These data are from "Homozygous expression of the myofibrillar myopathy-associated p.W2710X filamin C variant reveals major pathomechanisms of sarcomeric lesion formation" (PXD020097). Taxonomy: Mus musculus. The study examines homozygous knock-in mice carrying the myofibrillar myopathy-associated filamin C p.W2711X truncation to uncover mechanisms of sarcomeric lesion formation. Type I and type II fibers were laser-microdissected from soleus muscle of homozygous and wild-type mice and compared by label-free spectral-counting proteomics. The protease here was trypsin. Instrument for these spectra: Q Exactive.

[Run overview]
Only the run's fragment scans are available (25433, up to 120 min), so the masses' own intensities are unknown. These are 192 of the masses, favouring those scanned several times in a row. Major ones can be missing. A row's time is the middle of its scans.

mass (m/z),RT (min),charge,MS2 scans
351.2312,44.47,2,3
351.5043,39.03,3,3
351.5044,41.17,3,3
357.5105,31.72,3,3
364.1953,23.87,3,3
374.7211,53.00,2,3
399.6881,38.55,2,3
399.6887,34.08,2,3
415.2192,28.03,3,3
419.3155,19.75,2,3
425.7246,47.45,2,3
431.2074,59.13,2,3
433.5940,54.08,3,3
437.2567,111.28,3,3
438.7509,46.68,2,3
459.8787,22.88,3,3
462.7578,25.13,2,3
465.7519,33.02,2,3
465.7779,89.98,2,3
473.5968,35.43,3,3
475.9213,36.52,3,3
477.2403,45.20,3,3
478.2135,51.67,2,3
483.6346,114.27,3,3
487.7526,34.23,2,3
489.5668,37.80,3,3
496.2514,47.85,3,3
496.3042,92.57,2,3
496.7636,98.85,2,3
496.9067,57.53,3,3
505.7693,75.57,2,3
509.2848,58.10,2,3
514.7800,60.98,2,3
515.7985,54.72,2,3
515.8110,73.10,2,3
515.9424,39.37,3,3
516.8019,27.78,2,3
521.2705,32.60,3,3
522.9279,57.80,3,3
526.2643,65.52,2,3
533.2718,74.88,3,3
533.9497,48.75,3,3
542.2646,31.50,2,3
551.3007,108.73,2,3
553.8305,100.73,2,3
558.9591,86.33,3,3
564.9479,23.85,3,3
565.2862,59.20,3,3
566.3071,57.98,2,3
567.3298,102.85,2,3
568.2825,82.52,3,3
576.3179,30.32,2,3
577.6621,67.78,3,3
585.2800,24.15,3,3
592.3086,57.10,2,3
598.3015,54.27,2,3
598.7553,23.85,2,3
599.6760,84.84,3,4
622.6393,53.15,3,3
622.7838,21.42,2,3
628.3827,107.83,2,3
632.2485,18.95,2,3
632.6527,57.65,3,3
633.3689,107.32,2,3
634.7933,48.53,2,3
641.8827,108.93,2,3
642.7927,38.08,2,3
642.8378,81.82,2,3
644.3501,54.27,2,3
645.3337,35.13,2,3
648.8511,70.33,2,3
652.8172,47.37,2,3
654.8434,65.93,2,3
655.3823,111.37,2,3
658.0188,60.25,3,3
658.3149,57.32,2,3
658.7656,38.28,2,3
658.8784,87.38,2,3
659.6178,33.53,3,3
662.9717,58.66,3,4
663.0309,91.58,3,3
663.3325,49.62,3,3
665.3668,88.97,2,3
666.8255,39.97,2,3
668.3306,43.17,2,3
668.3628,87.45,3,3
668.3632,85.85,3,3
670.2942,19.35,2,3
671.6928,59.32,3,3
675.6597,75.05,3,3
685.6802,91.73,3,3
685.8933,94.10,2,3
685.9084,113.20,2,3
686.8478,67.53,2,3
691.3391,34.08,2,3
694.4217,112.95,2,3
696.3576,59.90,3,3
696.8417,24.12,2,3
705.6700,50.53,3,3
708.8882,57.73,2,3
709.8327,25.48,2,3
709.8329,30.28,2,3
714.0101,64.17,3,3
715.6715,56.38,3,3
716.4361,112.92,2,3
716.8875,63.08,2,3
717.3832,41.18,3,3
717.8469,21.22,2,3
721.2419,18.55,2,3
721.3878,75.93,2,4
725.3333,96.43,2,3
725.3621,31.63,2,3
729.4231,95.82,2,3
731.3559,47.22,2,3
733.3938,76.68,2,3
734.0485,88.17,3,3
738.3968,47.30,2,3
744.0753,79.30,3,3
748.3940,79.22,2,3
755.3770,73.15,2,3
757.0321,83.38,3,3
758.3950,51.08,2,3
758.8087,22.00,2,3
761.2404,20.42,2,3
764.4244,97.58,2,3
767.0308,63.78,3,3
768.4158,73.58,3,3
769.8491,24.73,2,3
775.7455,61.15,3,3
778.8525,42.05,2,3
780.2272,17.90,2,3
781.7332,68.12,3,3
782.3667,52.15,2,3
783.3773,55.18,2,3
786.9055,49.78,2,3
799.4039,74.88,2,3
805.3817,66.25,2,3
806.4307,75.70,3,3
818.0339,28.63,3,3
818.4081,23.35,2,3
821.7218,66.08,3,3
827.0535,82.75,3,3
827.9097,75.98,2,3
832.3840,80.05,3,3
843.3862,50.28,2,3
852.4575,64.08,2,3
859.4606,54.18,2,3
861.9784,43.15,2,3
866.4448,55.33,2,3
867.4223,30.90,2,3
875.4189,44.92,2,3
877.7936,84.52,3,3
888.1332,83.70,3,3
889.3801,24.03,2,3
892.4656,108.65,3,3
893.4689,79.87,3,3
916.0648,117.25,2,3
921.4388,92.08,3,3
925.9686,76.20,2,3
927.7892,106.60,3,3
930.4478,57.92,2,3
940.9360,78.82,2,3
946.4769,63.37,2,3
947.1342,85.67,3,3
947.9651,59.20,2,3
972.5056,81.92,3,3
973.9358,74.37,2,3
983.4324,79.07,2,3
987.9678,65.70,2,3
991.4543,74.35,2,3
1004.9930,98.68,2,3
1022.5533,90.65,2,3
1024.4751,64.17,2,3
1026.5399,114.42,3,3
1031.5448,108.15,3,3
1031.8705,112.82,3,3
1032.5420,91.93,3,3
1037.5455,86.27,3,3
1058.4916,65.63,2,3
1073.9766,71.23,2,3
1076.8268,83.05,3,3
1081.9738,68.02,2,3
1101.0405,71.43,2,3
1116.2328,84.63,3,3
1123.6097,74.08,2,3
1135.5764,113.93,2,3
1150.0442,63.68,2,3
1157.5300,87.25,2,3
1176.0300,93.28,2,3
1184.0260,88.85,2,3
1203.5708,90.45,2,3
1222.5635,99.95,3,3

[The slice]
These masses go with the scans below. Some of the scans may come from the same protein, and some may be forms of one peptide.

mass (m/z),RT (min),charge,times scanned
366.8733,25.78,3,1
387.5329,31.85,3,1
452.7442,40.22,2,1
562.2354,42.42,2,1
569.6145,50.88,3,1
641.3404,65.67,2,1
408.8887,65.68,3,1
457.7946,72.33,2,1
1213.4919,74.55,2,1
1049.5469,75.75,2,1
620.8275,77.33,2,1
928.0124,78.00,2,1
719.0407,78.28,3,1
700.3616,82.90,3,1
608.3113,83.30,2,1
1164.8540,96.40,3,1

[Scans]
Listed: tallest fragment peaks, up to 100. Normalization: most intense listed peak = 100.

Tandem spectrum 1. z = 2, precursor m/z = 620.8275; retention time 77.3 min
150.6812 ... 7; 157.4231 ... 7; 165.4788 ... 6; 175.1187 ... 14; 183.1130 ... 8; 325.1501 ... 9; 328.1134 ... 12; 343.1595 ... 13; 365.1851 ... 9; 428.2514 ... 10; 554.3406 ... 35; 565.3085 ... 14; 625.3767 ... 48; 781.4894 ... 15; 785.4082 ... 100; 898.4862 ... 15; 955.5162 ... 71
Interpreted peaks: 785.41 y_6+, 955.52 y_8+, 625.38 y_5+, 554.34 y_4+, 898.49 y_7+, 175.12 y_1+, 343.16 b_4+, 325.15 b_4-H2O+
Peptide candidates:
1. DGLGLC(cam)ALIH(ox)R (likely)

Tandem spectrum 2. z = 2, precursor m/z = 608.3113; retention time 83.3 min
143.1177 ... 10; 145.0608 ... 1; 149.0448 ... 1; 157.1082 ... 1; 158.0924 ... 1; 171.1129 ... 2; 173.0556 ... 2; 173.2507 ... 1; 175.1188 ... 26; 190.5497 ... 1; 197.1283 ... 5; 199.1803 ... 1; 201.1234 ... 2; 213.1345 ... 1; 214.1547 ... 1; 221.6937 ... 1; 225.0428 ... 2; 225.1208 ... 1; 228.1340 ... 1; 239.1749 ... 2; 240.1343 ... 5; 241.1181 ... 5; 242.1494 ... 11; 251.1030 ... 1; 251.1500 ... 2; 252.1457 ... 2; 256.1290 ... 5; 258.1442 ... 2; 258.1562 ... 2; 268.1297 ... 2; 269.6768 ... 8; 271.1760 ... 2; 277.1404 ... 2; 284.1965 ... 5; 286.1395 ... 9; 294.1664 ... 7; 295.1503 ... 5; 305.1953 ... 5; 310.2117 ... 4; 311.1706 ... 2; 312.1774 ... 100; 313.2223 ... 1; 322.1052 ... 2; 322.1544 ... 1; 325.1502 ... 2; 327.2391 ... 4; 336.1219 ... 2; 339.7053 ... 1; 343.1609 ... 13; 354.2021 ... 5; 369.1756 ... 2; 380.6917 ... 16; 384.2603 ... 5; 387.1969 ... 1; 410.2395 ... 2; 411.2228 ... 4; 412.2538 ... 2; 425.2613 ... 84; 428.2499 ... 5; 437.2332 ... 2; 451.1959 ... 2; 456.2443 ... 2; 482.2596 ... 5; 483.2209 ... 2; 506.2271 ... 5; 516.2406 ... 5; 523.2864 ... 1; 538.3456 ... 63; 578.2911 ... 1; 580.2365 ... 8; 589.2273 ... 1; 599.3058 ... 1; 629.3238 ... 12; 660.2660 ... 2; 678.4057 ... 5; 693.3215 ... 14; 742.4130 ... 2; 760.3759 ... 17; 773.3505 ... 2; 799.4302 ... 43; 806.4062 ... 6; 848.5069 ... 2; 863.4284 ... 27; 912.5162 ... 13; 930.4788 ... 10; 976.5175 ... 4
Interpreted peaks: 312.18 y_2+, 425.26 y_3+, 538.35 y_4+, 175.12 y_1+, 760.38 y_6+, 380.69 y_6++, 343.16 b_4+, 143.12 int(GL-CO), 930.48 y_8+, 286.14 b_3+, 294.17 y_2-H2O+, 284.20 int(LGL), 295.15 y_2-NH3+, 305.20 y_5++, 428.25 a_5+, 456.24 b_5+, 171.11 int(GL), 251.15 int(IH), 173.06 b_2+, 325.15 b_4-H2O+, 773.35 b_8-H2O+, 336.12 int(LC(triox)A), 322.11 int(GLC(triox)), 437.23 y_7++, 258.14 a_3+, 660.27 b_7-H2O+, 268.13 b_3-H2O+, 589.23 b_6-H2O+, 599.31 prec-H2O++, 145.06 a_2+, 228.13 int(GLG), 158.09 y_1-NH3+, 157.11 y_1-H2O+
Peptide candidates:
1. DGLGLC(triox)ALIHR (probable)

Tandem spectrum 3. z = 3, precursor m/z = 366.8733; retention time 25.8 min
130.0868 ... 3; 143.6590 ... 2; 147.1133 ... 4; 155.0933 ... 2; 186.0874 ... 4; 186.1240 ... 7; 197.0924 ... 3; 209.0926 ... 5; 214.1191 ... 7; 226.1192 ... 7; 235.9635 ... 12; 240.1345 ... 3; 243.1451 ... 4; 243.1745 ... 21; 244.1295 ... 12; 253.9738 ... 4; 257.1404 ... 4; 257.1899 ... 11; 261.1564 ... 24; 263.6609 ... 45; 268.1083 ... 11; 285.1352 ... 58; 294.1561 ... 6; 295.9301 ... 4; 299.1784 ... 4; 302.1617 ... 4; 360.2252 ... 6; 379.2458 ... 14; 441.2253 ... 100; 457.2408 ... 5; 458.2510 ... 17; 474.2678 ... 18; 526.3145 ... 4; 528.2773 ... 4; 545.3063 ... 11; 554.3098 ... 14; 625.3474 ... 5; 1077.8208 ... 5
Interpreted peaks: 441.23 b_3+, 285.14 b_2+, 261.16 y_2+, 474.27 y_4+, 554.31 b_4+, 244.13 y_2-NH3+, 545.31 y_5+, 186.12 int(NV-CO), 214.12 int(NV), 360.23 y_3+, 294.16 int(HK(fo)), 457.24 y_4-NH3+, 625.35 b_5+, 147.11 y_1+, 528.28 y_5-NH3+, 526.31 a_4+, 257.14 a_2+, 243.15 y_2-H2O+, 186.09 int(AN), 130.09 y_1-NH3+
Peptide candidates:
1. FHK(fo)IANVNK (probable)

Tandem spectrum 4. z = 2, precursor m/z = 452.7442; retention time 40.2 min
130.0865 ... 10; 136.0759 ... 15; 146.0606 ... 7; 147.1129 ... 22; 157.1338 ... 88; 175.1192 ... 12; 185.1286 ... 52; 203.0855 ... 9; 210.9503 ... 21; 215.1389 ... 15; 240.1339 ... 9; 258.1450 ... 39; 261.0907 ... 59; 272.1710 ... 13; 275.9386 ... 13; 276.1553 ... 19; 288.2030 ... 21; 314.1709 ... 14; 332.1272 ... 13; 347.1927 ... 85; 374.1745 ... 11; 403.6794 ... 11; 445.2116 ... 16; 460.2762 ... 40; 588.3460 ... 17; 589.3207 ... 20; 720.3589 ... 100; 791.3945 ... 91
Interpreted peaks: 720.36 y_6+, 791.39 y_7+, 157.13 a_2+, 347.19 y_3+, 261.09 int(ME), 185.13 b_2+, 460.28 y_4+, 258.15 y_2-H2O+, 147.11 y_1+, 589.32 y_5+, 276.16 y_2+, 445.21 b_4+, 314.17 int(EIA), 332.13 int(AME), 374.17 int(MEI), 130.09 y_1-NH3+, 203.09 int(AM)
Peptide candidates:
1. LAMEIAEK (confident)

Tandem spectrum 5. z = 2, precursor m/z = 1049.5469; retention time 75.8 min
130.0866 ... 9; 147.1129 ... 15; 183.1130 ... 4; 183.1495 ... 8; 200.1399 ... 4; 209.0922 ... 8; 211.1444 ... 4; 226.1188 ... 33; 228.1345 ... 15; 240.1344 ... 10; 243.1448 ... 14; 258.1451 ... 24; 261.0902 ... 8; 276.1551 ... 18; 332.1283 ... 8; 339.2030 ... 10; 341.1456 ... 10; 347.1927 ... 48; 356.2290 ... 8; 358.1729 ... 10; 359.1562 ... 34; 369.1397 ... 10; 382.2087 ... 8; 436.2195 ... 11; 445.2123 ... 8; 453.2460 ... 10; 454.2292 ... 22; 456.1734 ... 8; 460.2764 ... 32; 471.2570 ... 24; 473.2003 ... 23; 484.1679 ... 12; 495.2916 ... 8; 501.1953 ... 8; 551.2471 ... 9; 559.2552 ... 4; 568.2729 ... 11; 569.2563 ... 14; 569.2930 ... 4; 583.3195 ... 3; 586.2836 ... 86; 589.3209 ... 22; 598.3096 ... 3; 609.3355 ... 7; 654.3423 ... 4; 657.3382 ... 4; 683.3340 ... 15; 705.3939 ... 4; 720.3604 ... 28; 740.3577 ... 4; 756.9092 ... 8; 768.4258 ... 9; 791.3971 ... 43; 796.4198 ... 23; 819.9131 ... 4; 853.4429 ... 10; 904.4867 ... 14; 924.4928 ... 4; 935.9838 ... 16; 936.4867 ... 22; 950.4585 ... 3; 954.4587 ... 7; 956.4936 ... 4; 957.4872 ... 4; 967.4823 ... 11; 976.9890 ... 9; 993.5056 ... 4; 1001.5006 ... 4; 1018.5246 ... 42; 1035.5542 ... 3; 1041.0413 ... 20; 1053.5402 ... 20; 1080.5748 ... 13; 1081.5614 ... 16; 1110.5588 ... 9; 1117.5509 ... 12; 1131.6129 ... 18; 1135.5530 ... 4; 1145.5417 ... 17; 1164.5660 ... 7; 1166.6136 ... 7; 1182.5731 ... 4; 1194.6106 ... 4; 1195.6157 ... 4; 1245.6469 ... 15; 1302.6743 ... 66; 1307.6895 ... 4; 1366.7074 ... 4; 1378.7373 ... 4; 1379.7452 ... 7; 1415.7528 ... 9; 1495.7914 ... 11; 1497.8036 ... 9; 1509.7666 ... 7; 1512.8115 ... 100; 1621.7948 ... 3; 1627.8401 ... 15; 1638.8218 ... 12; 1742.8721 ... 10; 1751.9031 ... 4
Relative to scan 4, the neutral mass is about 1193.61 Da heavier. Shared peaks include scan 4's y_1+, y_2+, y_3+, y_4+, y_5+, y_6+ and y_7+. Shifted by that mass: that scan's b_2+ to 1378.74 (b_13+ here), b_4+ to 1638.82 (b_15+ here).
Interpreted peaks: 1512.81 y_14+, 586.28 b_5+, 1302.67 y_12+, 347.19 y_3+, 791.40 y_7+, 1018.52 y_9+, 359.16 int(KDD), 460.28 y_4+, 720.36 y_6+, 471.26 b_4+, 258.15 y_2-H2O+, 796.42 b_7+, 473.20 int(NKDD), 454.23 b_4-NH3+, 936.49 y_17++ isotope, 589.32 y_5+, 1041.04 prec-NH3++, 1131.61 y_10+, 276.16 y_2+, 935.98 y_17++, 1627.84 y_15+, 1245.65 y_11+, 683.33 b_6+, 147.11 y_1+, 228.13 b_2+, 569.26 b_5-NH3+, 904.49 y_8+, 243.14 int(NK), 1080.57 b_10+, 1638.82 b_15+, 568.27 b_5-H2O+, 1495.79 y_14-NH3+, 967.48 b_9+, 358.17 int(NKD), 1742.87 y_16+, 339.20 b_3-NH3+, 453.25 b_4-H2O+, 853.44 b_8+, 130.09 y_1-NH3+, 1415.75 y_13+, 768.43 a_7+, 332.13 int(AME), 356.23 b_3+, 445.21 int(LAME), 183.15 int(PI-CO), 382.21 int(PIGN), 756.91 y_14++, 261.09 int(ME), 495.29 int(PIGNI), 1509.77 b_14+, 609.34 int(PIGNIN), 1166.61 a_11+, 1379.75 b_13+ isotope, 1378.74 b_13+, 1307.69 b_12+, 200.14 a_2+, 1195.62 b_11+ isotope, 1194.61 b_11+, 1001.50 y_9-NH3+, 819.91 b_15++, 211.14 int(PI), 1751.90 b_16+, 1621.79 b_15-NH3+, 950.46 b_9-NH3+
Peptide candidates:
1. LNKDDPIGNINLAMEIAEK (confident)

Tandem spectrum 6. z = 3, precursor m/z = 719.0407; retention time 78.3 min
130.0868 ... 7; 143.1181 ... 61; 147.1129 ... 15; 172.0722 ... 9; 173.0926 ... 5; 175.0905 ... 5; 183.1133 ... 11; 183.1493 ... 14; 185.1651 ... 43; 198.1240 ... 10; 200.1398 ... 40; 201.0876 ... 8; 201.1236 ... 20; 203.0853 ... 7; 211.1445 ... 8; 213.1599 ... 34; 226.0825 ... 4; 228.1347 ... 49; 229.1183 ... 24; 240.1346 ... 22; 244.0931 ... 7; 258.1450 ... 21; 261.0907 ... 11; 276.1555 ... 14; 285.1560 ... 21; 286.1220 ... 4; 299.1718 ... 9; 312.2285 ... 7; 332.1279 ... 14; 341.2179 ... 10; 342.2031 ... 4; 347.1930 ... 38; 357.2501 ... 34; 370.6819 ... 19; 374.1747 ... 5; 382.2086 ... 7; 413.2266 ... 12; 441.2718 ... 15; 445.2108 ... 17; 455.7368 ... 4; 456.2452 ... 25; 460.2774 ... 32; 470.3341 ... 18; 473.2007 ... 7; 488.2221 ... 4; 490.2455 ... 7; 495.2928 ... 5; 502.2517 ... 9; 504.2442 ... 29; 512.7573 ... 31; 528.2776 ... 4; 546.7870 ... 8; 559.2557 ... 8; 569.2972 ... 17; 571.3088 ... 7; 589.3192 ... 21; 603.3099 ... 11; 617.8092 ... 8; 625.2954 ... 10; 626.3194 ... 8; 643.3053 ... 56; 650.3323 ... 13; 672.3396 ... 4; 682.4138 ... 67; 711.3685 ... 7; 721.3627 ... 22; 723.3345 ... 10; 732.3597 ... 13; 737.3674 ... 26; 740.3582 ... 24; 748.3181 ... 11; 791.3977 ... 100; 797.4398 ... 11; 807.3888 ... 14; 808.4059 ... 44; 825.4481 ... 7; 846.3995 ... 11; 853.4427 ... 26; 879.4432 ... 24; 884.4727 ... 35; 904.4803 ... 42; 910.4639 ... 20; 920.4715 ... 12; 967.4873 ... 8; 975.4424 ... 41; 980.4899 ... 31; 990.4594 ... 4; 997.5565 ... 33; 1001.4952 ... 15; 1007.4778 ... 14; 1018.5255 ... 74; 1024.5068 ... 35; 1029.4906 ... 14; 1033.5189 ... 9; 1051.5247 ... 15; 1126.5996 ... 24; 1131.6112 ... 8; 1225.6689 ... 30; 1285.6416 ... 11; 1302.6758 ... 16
Against scan 5, this peptide measures about 57.02 Da heavier. Shared peaks include scan 5's y_3+, y_4+, y_5+, y_7+, y_8+, y_9+, y_10+ and y_12+. Moved by the same mass: that scan's b_2+ to 285.16, b_4+ to 528.28, b_5+ to 643.31, b_6+ to 740.36, b_7+ to 853.44.
Interpreted peaks: 791.40 y_7+, 1018.53 y_9+, 143.12 a_1+, 643.31 b_5+, 228.13 int(NI), 904.48 y_8+, 200.14 int(NI-CO), 347.19 y_3+, 1024.51 b_9+, 460.28 y_4+, 512.76 b_9++, 504.24 b_9-NH3++, 853.44 b_7+, 740.36 b_6+, 258.15 y_2-H2O+, 589.32 y_5+, 285.16 b_2+, 910.46 b_8+, 370.68 b_6++, 445.21 int(LAME), 569.30 b_10++, 1302.68 y_12+, 147.11 y_1+, 1001.50 y_9-NH3+, 276.16 y_2+, 332.13 int(AME), 183.15 int(PI-CO), 1007.48 b_9-NH3+, 1285.64 y_12-NH3+, 261.09 int(ME), 341.22 int(INL), 198.12 b_3-H2O++, 625.30 b_5-H2O+, 723.33 b_6-NH3+, 299.17 int(NLA), 172.07 int(GN), 211.14 int(PI), 626.32 b_11++, 617.81 b_11-NH3++, 1131.61 y_10+, 201.09 int(AE), 130.09 y_1-NH3+, 571.31 y_5-H2O+, 473.20 int(NKDD), 203.09 int(AM), 382.21 int(PIGN), 825.45 a_7+, 173.09 int(AE-CO), 175.09 int(AM-CO), 374.17 int(MEI), 495.29 int(PIGNI), 455.74 b_8++, 528.28 b_4+
Peptide candidates:
1. (cam)-LNKDDPIGNINLAMEIAEK (possible)
2. LNK(cam)DDPIGNINLAMEIAEK (unlikely)
3. LNKD(cam)DPIGNINLAMEIAEK (unlikely)
These differ only in where the modification sits.

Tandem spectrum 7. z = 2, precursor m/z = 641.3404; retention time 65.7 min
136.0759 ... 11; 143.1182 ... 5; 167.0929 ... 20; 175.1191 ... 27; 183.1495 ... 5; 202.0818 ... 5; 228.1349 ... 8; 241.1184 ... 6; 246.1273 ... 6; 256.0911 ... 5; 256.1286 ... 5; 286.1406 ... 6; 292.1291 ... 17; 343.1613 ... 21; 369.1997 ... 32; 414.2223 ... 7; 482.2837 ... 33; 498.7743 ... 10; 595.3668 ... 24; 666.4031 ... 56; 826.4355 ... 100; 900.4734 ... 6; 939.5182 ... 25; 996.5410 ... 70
Relative to scan 2, the neutral mass is about 66.06 Da heavier. Recurring here: scan 2's b_3+, b_4+ and y_1+. Shifted by that mass: that scan's y_6+ to 826.44, y_8+ to 996.54.
Interpreted peaks: 826.44 y_6+, 996.54 y_8+, 666.40 y_5+, 482.28 y_3+, 369.20 y_2+, 175.12 y_1+, 939.52 y_7+, 595.37 y_4+, 343.16 b_4+, 498.77 y_8++, 228.13 int(GLG), 286.14 b_3+
Peptide candidates:
1. DGLGLC(cam)ALIH(cam)R (probable)

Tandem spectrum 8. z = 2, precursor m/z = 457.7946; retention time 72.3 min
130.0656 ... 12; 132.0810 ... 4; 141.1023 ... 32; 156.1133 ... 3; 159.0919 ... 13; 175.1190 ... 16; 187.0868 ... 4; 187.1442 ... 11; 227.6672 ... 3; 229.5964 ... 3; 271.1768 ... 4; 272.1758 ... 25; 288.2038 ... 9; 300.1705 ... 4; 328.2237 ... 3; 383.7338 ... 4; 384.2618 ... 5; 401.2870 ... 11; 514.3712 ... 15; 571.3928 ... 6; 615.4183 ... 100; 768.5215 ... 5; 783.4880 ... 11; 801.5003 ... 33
Interpreted peaks: 615.42 y_5+, 801.50 y_6+, 272.18 a_2+, 175.12 y_1+, 514.37 y_4+, 159.09 W immonium, 783.49 y_6-H2O+, 401.29 y_3+, 288.20 y_2+, 384.26 y_3-NH3+, 271.18 y_2-NH3+, 300.17 b_2+, 328.22 int(TII)
Peptide candidates:
1. IWTIILR (confident)

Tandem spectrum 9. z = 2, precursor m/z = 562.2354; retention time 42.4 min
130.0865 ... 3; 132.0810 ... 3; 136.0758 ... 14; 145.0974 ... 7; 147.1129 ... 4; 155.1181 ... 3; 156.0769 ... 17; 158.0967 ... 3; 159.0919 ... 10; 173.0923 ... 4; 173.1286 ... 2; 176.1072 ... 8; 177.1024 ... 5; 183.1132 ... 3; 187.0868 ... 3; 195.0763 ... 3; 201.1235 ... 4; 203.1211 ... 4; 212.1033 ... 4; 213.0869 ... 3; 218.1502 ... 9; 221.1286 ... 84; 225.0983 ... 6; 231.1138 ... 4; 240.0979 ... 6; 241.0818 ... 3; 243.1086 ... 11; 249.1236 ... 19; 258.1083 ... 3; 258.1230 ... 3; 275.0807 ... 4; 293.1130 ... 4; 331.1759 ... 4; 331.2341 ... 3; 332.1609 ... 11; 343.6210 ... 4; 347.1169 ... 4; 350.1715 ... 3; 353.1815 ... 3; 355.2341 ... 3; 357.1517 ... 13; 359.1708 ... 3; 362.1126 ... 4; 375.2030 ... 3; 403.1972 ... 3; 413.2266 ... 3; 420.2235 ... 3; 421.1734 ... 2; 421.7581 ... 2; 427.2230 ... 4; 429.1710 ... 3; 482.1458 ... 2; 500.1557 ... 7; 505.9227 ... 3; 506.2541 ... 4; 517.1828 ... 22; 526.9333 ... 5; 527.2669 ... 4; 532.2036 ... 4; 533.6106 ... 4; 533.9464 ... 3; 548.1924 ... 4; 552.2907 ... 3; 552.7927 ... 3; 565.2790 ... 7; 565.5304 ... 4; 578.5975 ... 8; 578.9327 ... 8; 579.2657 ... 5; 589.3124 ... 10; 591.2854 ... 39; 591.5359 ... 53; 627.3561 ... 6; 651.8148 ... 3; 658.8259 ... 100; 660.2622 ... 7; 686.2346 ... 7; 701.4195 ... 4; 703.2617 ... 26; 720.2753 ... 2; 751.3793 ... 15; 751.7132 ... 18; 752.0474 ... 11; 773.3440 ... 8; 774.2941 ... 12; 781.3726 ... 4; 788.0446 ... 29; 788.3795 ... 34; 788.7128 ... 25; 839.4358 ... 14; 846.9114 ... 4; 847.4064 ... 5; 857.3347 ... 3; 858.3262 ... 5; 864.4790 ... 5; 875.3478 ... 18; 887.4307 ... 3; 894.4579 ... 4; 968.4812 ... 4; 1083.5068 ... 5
Interpreted peaks: 221.13 a_2+, 703.26 y_5+, 517.18 y_4+, 249.12 b_2+, 875.35 y_7+, 156.08 y_1+, 357.15 y_3+, 774.29 y_6+, 243.11 y_2+, 332.16 b_3-H2O+, 159.09 W immonium, 500.16 y_4-NH3+, 686.23 y_5-NH3+, 225.10 y_2-H2O+, 858.33 y_7-NH3+, 343.62 y_5-NH3++, 362.11 int(C(cam)NS), 548.19 int(WC(cam)NS), 231.11 b_2-H2O+, 857.33 y_7-H2O+, 350.17 b_3+, 359.17 int(TAW), 429.17 y_7-H2O++, 403.20 b_4-H2O+
Peptide candidates:
1. TFTAWC(cam)NSH (confident)

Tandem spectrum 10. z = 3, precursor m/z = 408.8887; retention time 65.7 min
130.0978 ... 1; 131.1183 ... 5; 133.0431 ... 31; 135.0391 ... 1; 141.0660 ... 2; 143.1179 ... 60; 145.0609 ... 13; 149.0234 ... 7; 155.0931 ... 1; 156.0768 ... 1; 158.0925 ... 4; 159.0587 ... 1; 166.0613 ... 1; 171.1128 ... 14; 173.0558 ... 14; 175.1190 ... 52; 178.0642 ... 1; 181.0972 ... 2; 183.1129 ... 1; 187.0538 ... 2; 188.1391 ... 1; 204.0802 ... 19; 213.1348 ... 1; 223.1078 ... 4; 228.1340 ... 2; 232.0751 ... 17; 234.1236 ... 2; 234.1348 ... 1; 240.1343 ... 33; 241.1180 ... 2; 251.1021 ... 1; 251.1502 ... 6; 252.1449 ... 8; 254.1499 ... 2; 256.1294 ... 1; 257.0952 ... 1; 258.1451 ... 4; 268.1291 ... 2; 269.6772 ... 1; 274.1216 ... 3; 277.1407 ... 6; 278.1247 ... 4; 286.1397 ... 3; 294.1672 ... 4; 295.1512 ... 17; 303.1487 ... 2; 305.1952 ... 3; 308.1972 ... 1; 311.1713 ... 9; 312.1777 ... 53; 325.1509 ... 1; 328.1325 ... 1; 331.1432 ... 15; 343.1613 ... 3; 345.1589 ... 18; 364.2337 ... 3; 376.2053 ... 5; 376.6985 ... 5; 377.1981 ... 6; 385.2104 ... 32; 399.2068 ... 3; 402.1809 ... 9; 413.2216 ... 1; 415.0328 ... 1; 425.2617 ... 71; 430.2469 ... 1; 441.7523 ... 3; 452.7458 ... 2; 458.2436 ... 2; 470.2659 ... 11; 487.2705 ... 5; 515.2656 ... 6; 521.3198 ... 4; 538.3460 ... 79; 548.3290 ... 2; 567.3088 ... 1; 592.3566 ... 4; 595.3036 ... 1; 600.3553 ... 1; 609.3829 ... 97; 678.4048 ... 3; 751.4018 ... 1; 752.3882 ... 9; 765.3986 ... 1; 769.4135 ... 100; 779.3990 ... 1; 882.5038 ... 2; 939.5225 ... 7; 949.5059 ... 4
Against scan 7, this peptide measures about 57.02 Da lighter. Shared peaks include scan 7's b_3+, b_4+ and y_1+. Moved by the same mass: scan 7's y_2+ to 312.18, y_3+ to 425.26, y_4+ to 538.35, y_5+ to 609.38, y_6+ to 769.41.
Interpreted peaks: 769.41 y_6+, 609.38 y_5+, 538.35 y_4+, 425.26 y_3+, 143.12 int(GL-CO), 312.18 y_2+, 175.12 y_1+, 385.21 y_6++, 133.04 C(cam) immonium, 204.08 int(C(cam)A-CO), 345.16 int(LC(cam)A), 232.08 int(C(cam)A), 295.15 y_2-NH3+, 331.14 int(GLC(cam)), 171.11 int(GL), 173.06 b_2+, 145.06 a_2+, 470.27 y_8++, 402.18 int(GLC(cam)A), 752.39 y_6-NH3+, 939.52 y_8+, 251.15 int(IH), 376.70 y_6-NH3++, 158.09 y_1-NH3+, 592.36 y_5-NH3+, 258.15 a_3+, 294.17 y_2-H2O+, 521.32 y_4-NH3+, 286.14 b_3+, 343.16 b_4+, 441.75 y_7++, 305.20 y_5++, 364.23 int(LIH), 274.12 int(LC(cam)), 458.24 int(LC(cam)AL), 882.50 y_7+, 268.13 b_3-H2O+, 228.13 int(GLG), 269.68 y_4++, 213.13 y_3++, 325.15 b_4-H2O+
Peptide candidates:
1. DGLGLC(cam)ALIHR (confident)

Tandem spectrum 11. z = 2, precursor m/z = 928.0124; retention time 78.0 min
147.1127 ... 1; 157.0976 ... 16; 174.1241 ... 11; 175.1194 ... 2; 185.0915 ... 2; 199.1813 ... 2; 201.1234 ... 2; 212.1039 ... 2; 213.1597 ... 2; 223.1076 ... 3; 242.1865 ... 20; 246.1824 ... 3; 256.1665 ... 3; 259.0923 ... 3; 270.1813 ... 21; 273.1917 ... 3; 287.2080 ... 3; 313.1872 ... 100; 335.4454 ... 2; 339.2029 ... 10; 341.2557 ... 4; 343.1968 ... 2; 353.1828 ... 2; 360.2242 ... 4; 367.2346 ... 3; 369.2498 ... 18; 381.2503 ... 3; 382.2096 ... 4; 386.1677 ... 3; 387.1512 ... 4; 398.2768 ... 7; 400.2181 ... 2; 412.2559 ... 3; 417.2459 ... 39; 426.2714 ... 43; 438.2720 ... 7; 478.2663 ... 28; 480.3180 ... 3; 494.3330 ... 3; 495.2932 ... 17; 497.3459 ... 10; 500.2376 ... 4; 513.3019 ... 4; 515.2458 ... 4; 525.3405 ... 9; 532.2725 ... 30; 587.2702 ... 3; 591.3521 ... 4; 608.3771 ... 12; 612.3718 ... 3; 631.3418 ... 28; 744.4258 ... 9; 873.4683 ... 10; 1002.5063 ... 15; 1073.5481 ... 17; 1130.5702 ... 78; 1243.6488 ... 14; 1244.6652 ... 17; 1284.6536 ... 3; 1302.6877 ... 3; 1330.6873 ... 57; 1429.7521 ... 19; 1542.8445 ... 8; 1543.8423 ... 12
Interpreted peaks: 313.19 b_3+, 1130.57 y_11+, 1330.69 y_13+, 426.27 b_4+, 417.25 y_4+, 532.27 y_5+, 631.34 y_6+, 270.18 int(K(fo)L), 242.19 int(K(fo)L-CO), 1429.75 y_14+, 369.25 int(VK(fo)L), 1073.55 y_10+, 157.10 b_2+, 1002.51 y_9+, 1243.65 y_12+, 1543.84 y_15+ isotope, 497.35 a_5+, 873.47 y_8+, 525.34 b_5+, 744.43 y_7+, 1542.84 y_15+, 398.28 a_4+, 387.15 int(GAEE), 515.25 y_5-NH3+, 360.22 y_3+, 386.17 int(VDGN), 246.18 y_2+, 612.37 b_6+, 256.17 int(VK(fo)), 259.09 int(EE), 343.20 y_3-NH3+, 400.22 y_4-NH3+, 201.12 int(SI), 213.16 int(LV), 147.11 y_1+
Peptide candidates:
1. GVK(fo)LVSIGAEEIVDGNVK (probable)

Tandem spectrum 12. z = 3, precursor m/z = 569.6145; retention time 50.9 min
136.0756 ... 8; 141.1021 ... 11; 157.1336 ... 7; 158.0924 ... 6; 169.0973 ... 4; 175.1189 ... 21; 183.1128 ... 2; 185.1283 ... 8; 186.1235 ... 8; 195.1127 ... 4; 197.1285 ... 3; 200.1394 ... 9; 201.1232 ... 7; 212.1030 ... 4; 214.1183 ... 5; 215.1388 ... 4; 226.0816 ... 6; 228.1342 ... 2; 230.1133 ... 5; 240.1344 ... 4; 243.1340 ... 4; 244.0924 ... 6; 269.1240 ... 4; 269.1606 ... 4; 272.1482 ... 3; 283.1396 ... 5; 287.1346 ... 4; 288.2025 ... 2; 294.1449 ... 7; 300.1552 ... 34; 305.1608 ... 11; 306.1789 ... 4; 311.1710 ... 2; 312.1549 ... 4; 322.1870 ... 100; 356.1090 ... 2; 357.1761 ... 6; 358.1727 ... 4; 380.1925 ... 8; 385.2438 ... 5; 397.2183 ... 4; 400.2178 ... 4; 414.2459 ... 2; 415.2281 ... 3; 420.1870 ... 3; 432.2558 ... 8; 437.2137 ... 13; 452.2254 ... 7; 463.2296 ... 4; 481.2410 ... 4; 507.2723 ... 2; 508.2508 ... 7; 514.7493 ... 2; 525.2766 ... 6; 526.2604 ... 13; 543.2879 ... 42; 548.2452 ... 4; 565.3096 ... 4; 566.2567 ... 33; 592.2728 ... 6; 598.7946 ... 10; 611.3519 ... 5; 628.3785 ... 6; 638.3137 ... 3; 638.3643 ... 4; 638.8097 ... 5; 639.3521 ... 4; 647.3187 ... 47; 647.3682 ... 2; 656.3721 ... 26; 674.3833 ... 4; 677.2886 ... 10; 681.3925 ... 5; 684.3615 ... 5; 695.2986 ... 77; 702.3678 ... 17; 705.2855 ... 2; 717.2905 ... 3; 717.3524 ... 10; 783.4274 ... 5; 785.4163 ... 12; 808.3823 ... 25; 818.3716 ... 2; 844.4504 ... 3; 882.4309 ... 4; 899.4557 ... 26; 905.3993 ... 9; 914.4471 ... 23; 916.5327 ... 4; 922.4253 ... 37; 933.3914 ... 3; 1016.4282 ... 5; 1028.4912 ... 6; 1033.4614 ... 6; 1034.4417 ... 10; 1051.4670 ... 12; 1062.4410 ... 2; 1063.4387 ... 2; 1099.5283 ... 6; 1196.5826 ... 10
Interpreted peaks: 322.19 y_2+, 695.30 y_5+, 543.29 b_5+, 922.43 y_7+, 566.26 y_4+, 899.46 b_8+, 656.37 b_6+, 808.38 y_6+, 175.12 y_1+, 526.26 b_5-NH3+, 437.21 y_3+, 785.42 b_7+, 1051.47 y_8+, 305.16 y_2-NH3+, 1034.44 y_8-NH3+, 677.29 y_5-H2O+, 200.14 int(NI-CO), 905.40 y_7-NH3+, 186.12 b_1+, 226.08 int(EN-H2O), 158.09 y_1-NH3+, 525.28 b_5-H2O+, 244.09 int(EN), 1033.46 y_8-H2O+, 628.38 a_6+, 357.18 int(IEN), 230.11 int(TQ), 269.12 int(GTQ-H2O), 882.43 b_8-NH3+, 358.17 int(AGTQ), 287.13 int(GTQ), 397.22 b_4-H2O+, 548.25 y_4-H2O+, 243.13 int(IE), 212.10 int(TQ-H2O), 240.13 b_2-NH3+, 215.14 int(IE-CO), 400.22 int(GTQI), 638.36 b_6-H2O+, 415.23 b_4+, 420.19 y_3-NH3+, 272.15 b_5++, 228.13 int(NI)
Peptide candidates:
1. (cam)-KAGTQIENIEEDFR (likely)

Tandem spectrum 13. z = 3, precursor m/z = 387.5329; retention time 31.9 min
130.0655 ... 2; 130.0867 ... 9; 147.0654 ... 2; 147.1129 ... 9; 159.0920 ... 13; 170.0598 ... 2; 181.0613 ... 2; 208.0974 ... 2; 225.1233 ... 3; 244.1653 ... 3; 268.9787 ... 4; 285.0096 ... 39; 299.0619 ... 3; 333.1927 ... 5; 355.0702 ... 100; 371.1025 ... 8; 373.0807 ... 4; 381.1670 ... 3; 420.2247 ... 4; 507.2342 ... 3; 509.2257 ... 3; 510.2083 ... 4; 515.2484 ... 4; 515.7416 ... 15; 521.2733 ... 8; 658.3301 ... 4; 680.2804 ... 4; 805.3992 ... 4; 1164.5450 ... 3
Interpreted peaks: 515.74 y_8-NH3++, 159.09 W immonium, 147.11 y_1+, 130.09 y_1-NH3+, 521.27 y_4+, 333.19 y_2+, 658.33 y_5+, 805.40 y_6+, 420.22 y_3+, 515.25 y_8-H2O++, 225.12 b_2-NH3+
Peptide candidates:
1. IQNFHTSWK (confident)

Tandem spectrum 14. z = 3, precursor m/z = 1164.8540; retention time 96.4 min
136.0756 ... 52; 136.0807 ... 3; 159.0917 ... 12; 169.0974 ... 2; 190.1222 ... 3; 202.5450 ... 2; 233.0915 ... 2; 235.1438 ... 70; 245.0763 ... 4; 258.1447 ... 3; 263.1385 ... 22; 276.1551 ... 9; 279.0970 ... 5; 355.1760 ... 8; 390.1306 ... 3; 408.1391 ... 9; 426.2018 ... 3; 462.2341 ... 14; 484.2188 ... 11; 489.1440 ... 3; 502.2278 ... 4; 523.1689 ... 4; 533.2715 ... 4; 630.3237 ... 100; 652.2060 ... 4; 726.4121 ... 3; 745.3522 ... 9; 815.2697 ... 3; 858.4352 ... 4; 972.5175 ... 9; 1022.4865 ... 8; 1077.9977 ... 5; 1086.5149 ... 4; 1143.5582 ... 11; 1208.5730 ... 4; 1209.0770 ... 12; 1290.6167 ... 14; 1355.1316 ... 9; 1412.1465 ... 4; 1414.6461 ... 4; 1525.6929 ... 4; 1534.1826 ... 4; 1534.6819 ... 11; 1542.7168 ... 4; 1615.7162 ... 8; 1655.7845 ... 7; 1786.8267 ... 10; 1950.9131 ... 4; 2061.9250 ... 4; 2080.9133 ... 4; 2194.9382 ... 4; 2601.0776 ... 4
Interpreted peaks: 630.32 y_5+, 235.14 a_2+, 136.08 Y immonium, 263.14 b_2+, 462.23 y_3+, 159.09 W immonium, 484.22 int(PAWE), 1534.68 y_24++ isotope, 408.14 int(YDE), 745.35 y_6+, 276.16 y_2+, 355.18 int(PAW), 1022.49 y_16++, 1615.72 y_25++, 1078.00 y_17-NH3++, 279.10 int(YD), 858.44 y_7+, 1208.57 y_19++, 533.27 y_4+, 1534.18 y_24++, 1086.51 y_17++, 245.08 int(DE), 523.17 int(YDED), 1412.15 y_22++, 258.14 y_2-H2O+, 426.20 b_3+, 489.14 int(DEDE), 390.13 int(YDE-H2O), 169.10 int(PA)
Peptide candidates:
1. YVYDEDEYMIQEEEWDRDLLLDPAWEK (probable)

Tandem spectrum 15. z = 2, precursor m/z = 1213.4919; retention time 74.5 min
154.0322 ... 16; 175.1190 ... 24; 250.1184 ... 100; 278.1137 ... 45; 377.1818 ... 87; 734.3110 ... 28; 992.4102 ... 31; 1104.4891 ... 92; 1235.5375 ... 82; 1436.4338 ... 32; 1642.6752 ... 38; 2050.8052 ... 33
Interpreted peaks: 250.12 a_2+, 1104.49 y_8+, 377.18 b_3+, 1235.54 y_9+, 278.11 b_2+, 1642.68 y_12+, 734.31 y_5+, 175.12 y_1+
Peptide candidates:
1. NYVYDEDEYMIQEEEWDR (probable)

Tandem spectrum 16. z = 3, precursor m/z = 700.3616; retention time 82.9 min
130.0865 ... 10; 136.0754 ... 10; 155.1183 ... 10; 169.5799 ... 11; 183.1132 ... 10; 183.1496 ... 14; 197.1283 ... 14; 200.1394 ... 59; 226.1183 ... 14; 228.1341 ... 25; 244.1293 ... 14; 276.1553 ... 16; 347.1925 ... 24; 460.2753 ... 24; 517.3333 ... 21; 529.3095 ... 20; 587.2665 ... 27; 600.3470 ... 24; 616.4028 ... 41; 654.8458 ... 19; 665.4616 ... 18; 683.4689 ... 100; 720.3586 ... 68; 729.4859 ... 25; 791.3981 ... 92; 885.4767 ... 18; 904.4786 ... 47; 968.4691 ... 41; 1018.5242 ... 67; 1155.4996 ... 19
Interpreted peaks: 791.40 y_7+, 720.36 y_6+, 1018.52 y_9+, 200.14 int(NI-CO), 904.48 y_8+, 968.47 b_9+, 587.27 b_5+, 228.13 int(NI), 460.28 y_4+, 347.19 y_3+, 654.85 b_12++, 276.16 y_2+, 244.13 int(N(deam)K), 130.09 y_1-NH3+
Peptide candidates:
1. LN(deam)KDDPIGNINLAMEIAEK (possible)
2. LNKDDPIGN(deam)INLAMEIAEK (unlikely)
These differ only in where the modification sits.

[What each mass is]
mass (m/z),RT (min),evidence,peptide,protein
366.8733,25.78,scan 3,FHK(fo)IANVNK,Actn2 (or a close relative)
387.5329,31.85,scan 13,IQNFHTSWK,Actn2
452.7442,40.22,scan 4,LAMEIAEK,Actn2
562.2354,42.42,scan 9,TFTAWC(cam)NSH,Actn2 (or a close relative)
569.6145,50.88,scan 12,(cam)-KAGTQIENIEEDFR (uncertain),"Actn2 (or a close relative), if the peptide is right"
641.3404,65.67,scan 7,DGLGLC(cam)ALIH(cam)R,Actn2
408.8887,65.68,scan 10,DGLGLC(cam)ALIHR,Actn2
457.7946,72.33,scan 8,IWTIILR,Actn2 (or a close relative)
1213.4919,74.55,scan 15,NYVYDEDEYMIQEEEWDR,Actn2
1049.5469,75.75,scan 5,LNKDDPIGNINLAMEIAEK,Actn2
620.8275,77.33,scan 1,DGLGLC(cam)ALIH(ox)R (uncertain),"Actn2, if the peptide is right"
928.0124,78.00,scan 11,GVK(fo)LVSIGAEEIVDGNVK,Actn2 (or a close relative)
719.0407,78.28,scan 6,(cam)-LNKDDPIGNINLAMEIAEK (uncertain),"Actn2, if the peptide is right"
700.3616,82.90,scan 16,LN(deam)KDDPIGNINLAMEIAEK (only a guess),"Actn2, if the peptide is right"
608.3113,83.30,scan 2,DGLGLC(triox)ALIHR,Actn2
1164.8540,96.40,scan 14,YVYDEDEYMIQEEEWDRDLLLDPAWEK,Actn2

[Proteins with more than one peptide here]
- Scans 2, 3, 4, 5, 7, 8, 9, 10, 11, 13, 14 and 15: 10 peptides of Alpha-actinin-2 (Actn2, Q9JI91). These scans cover residues 11-38, 43-51, 94-102, 111-128, 134-140, 173-192 and 203-221 of its 894 residues. 4 of the peptides could also come from a close relative. Scans 1, 6, 12 and 16 may belong here too.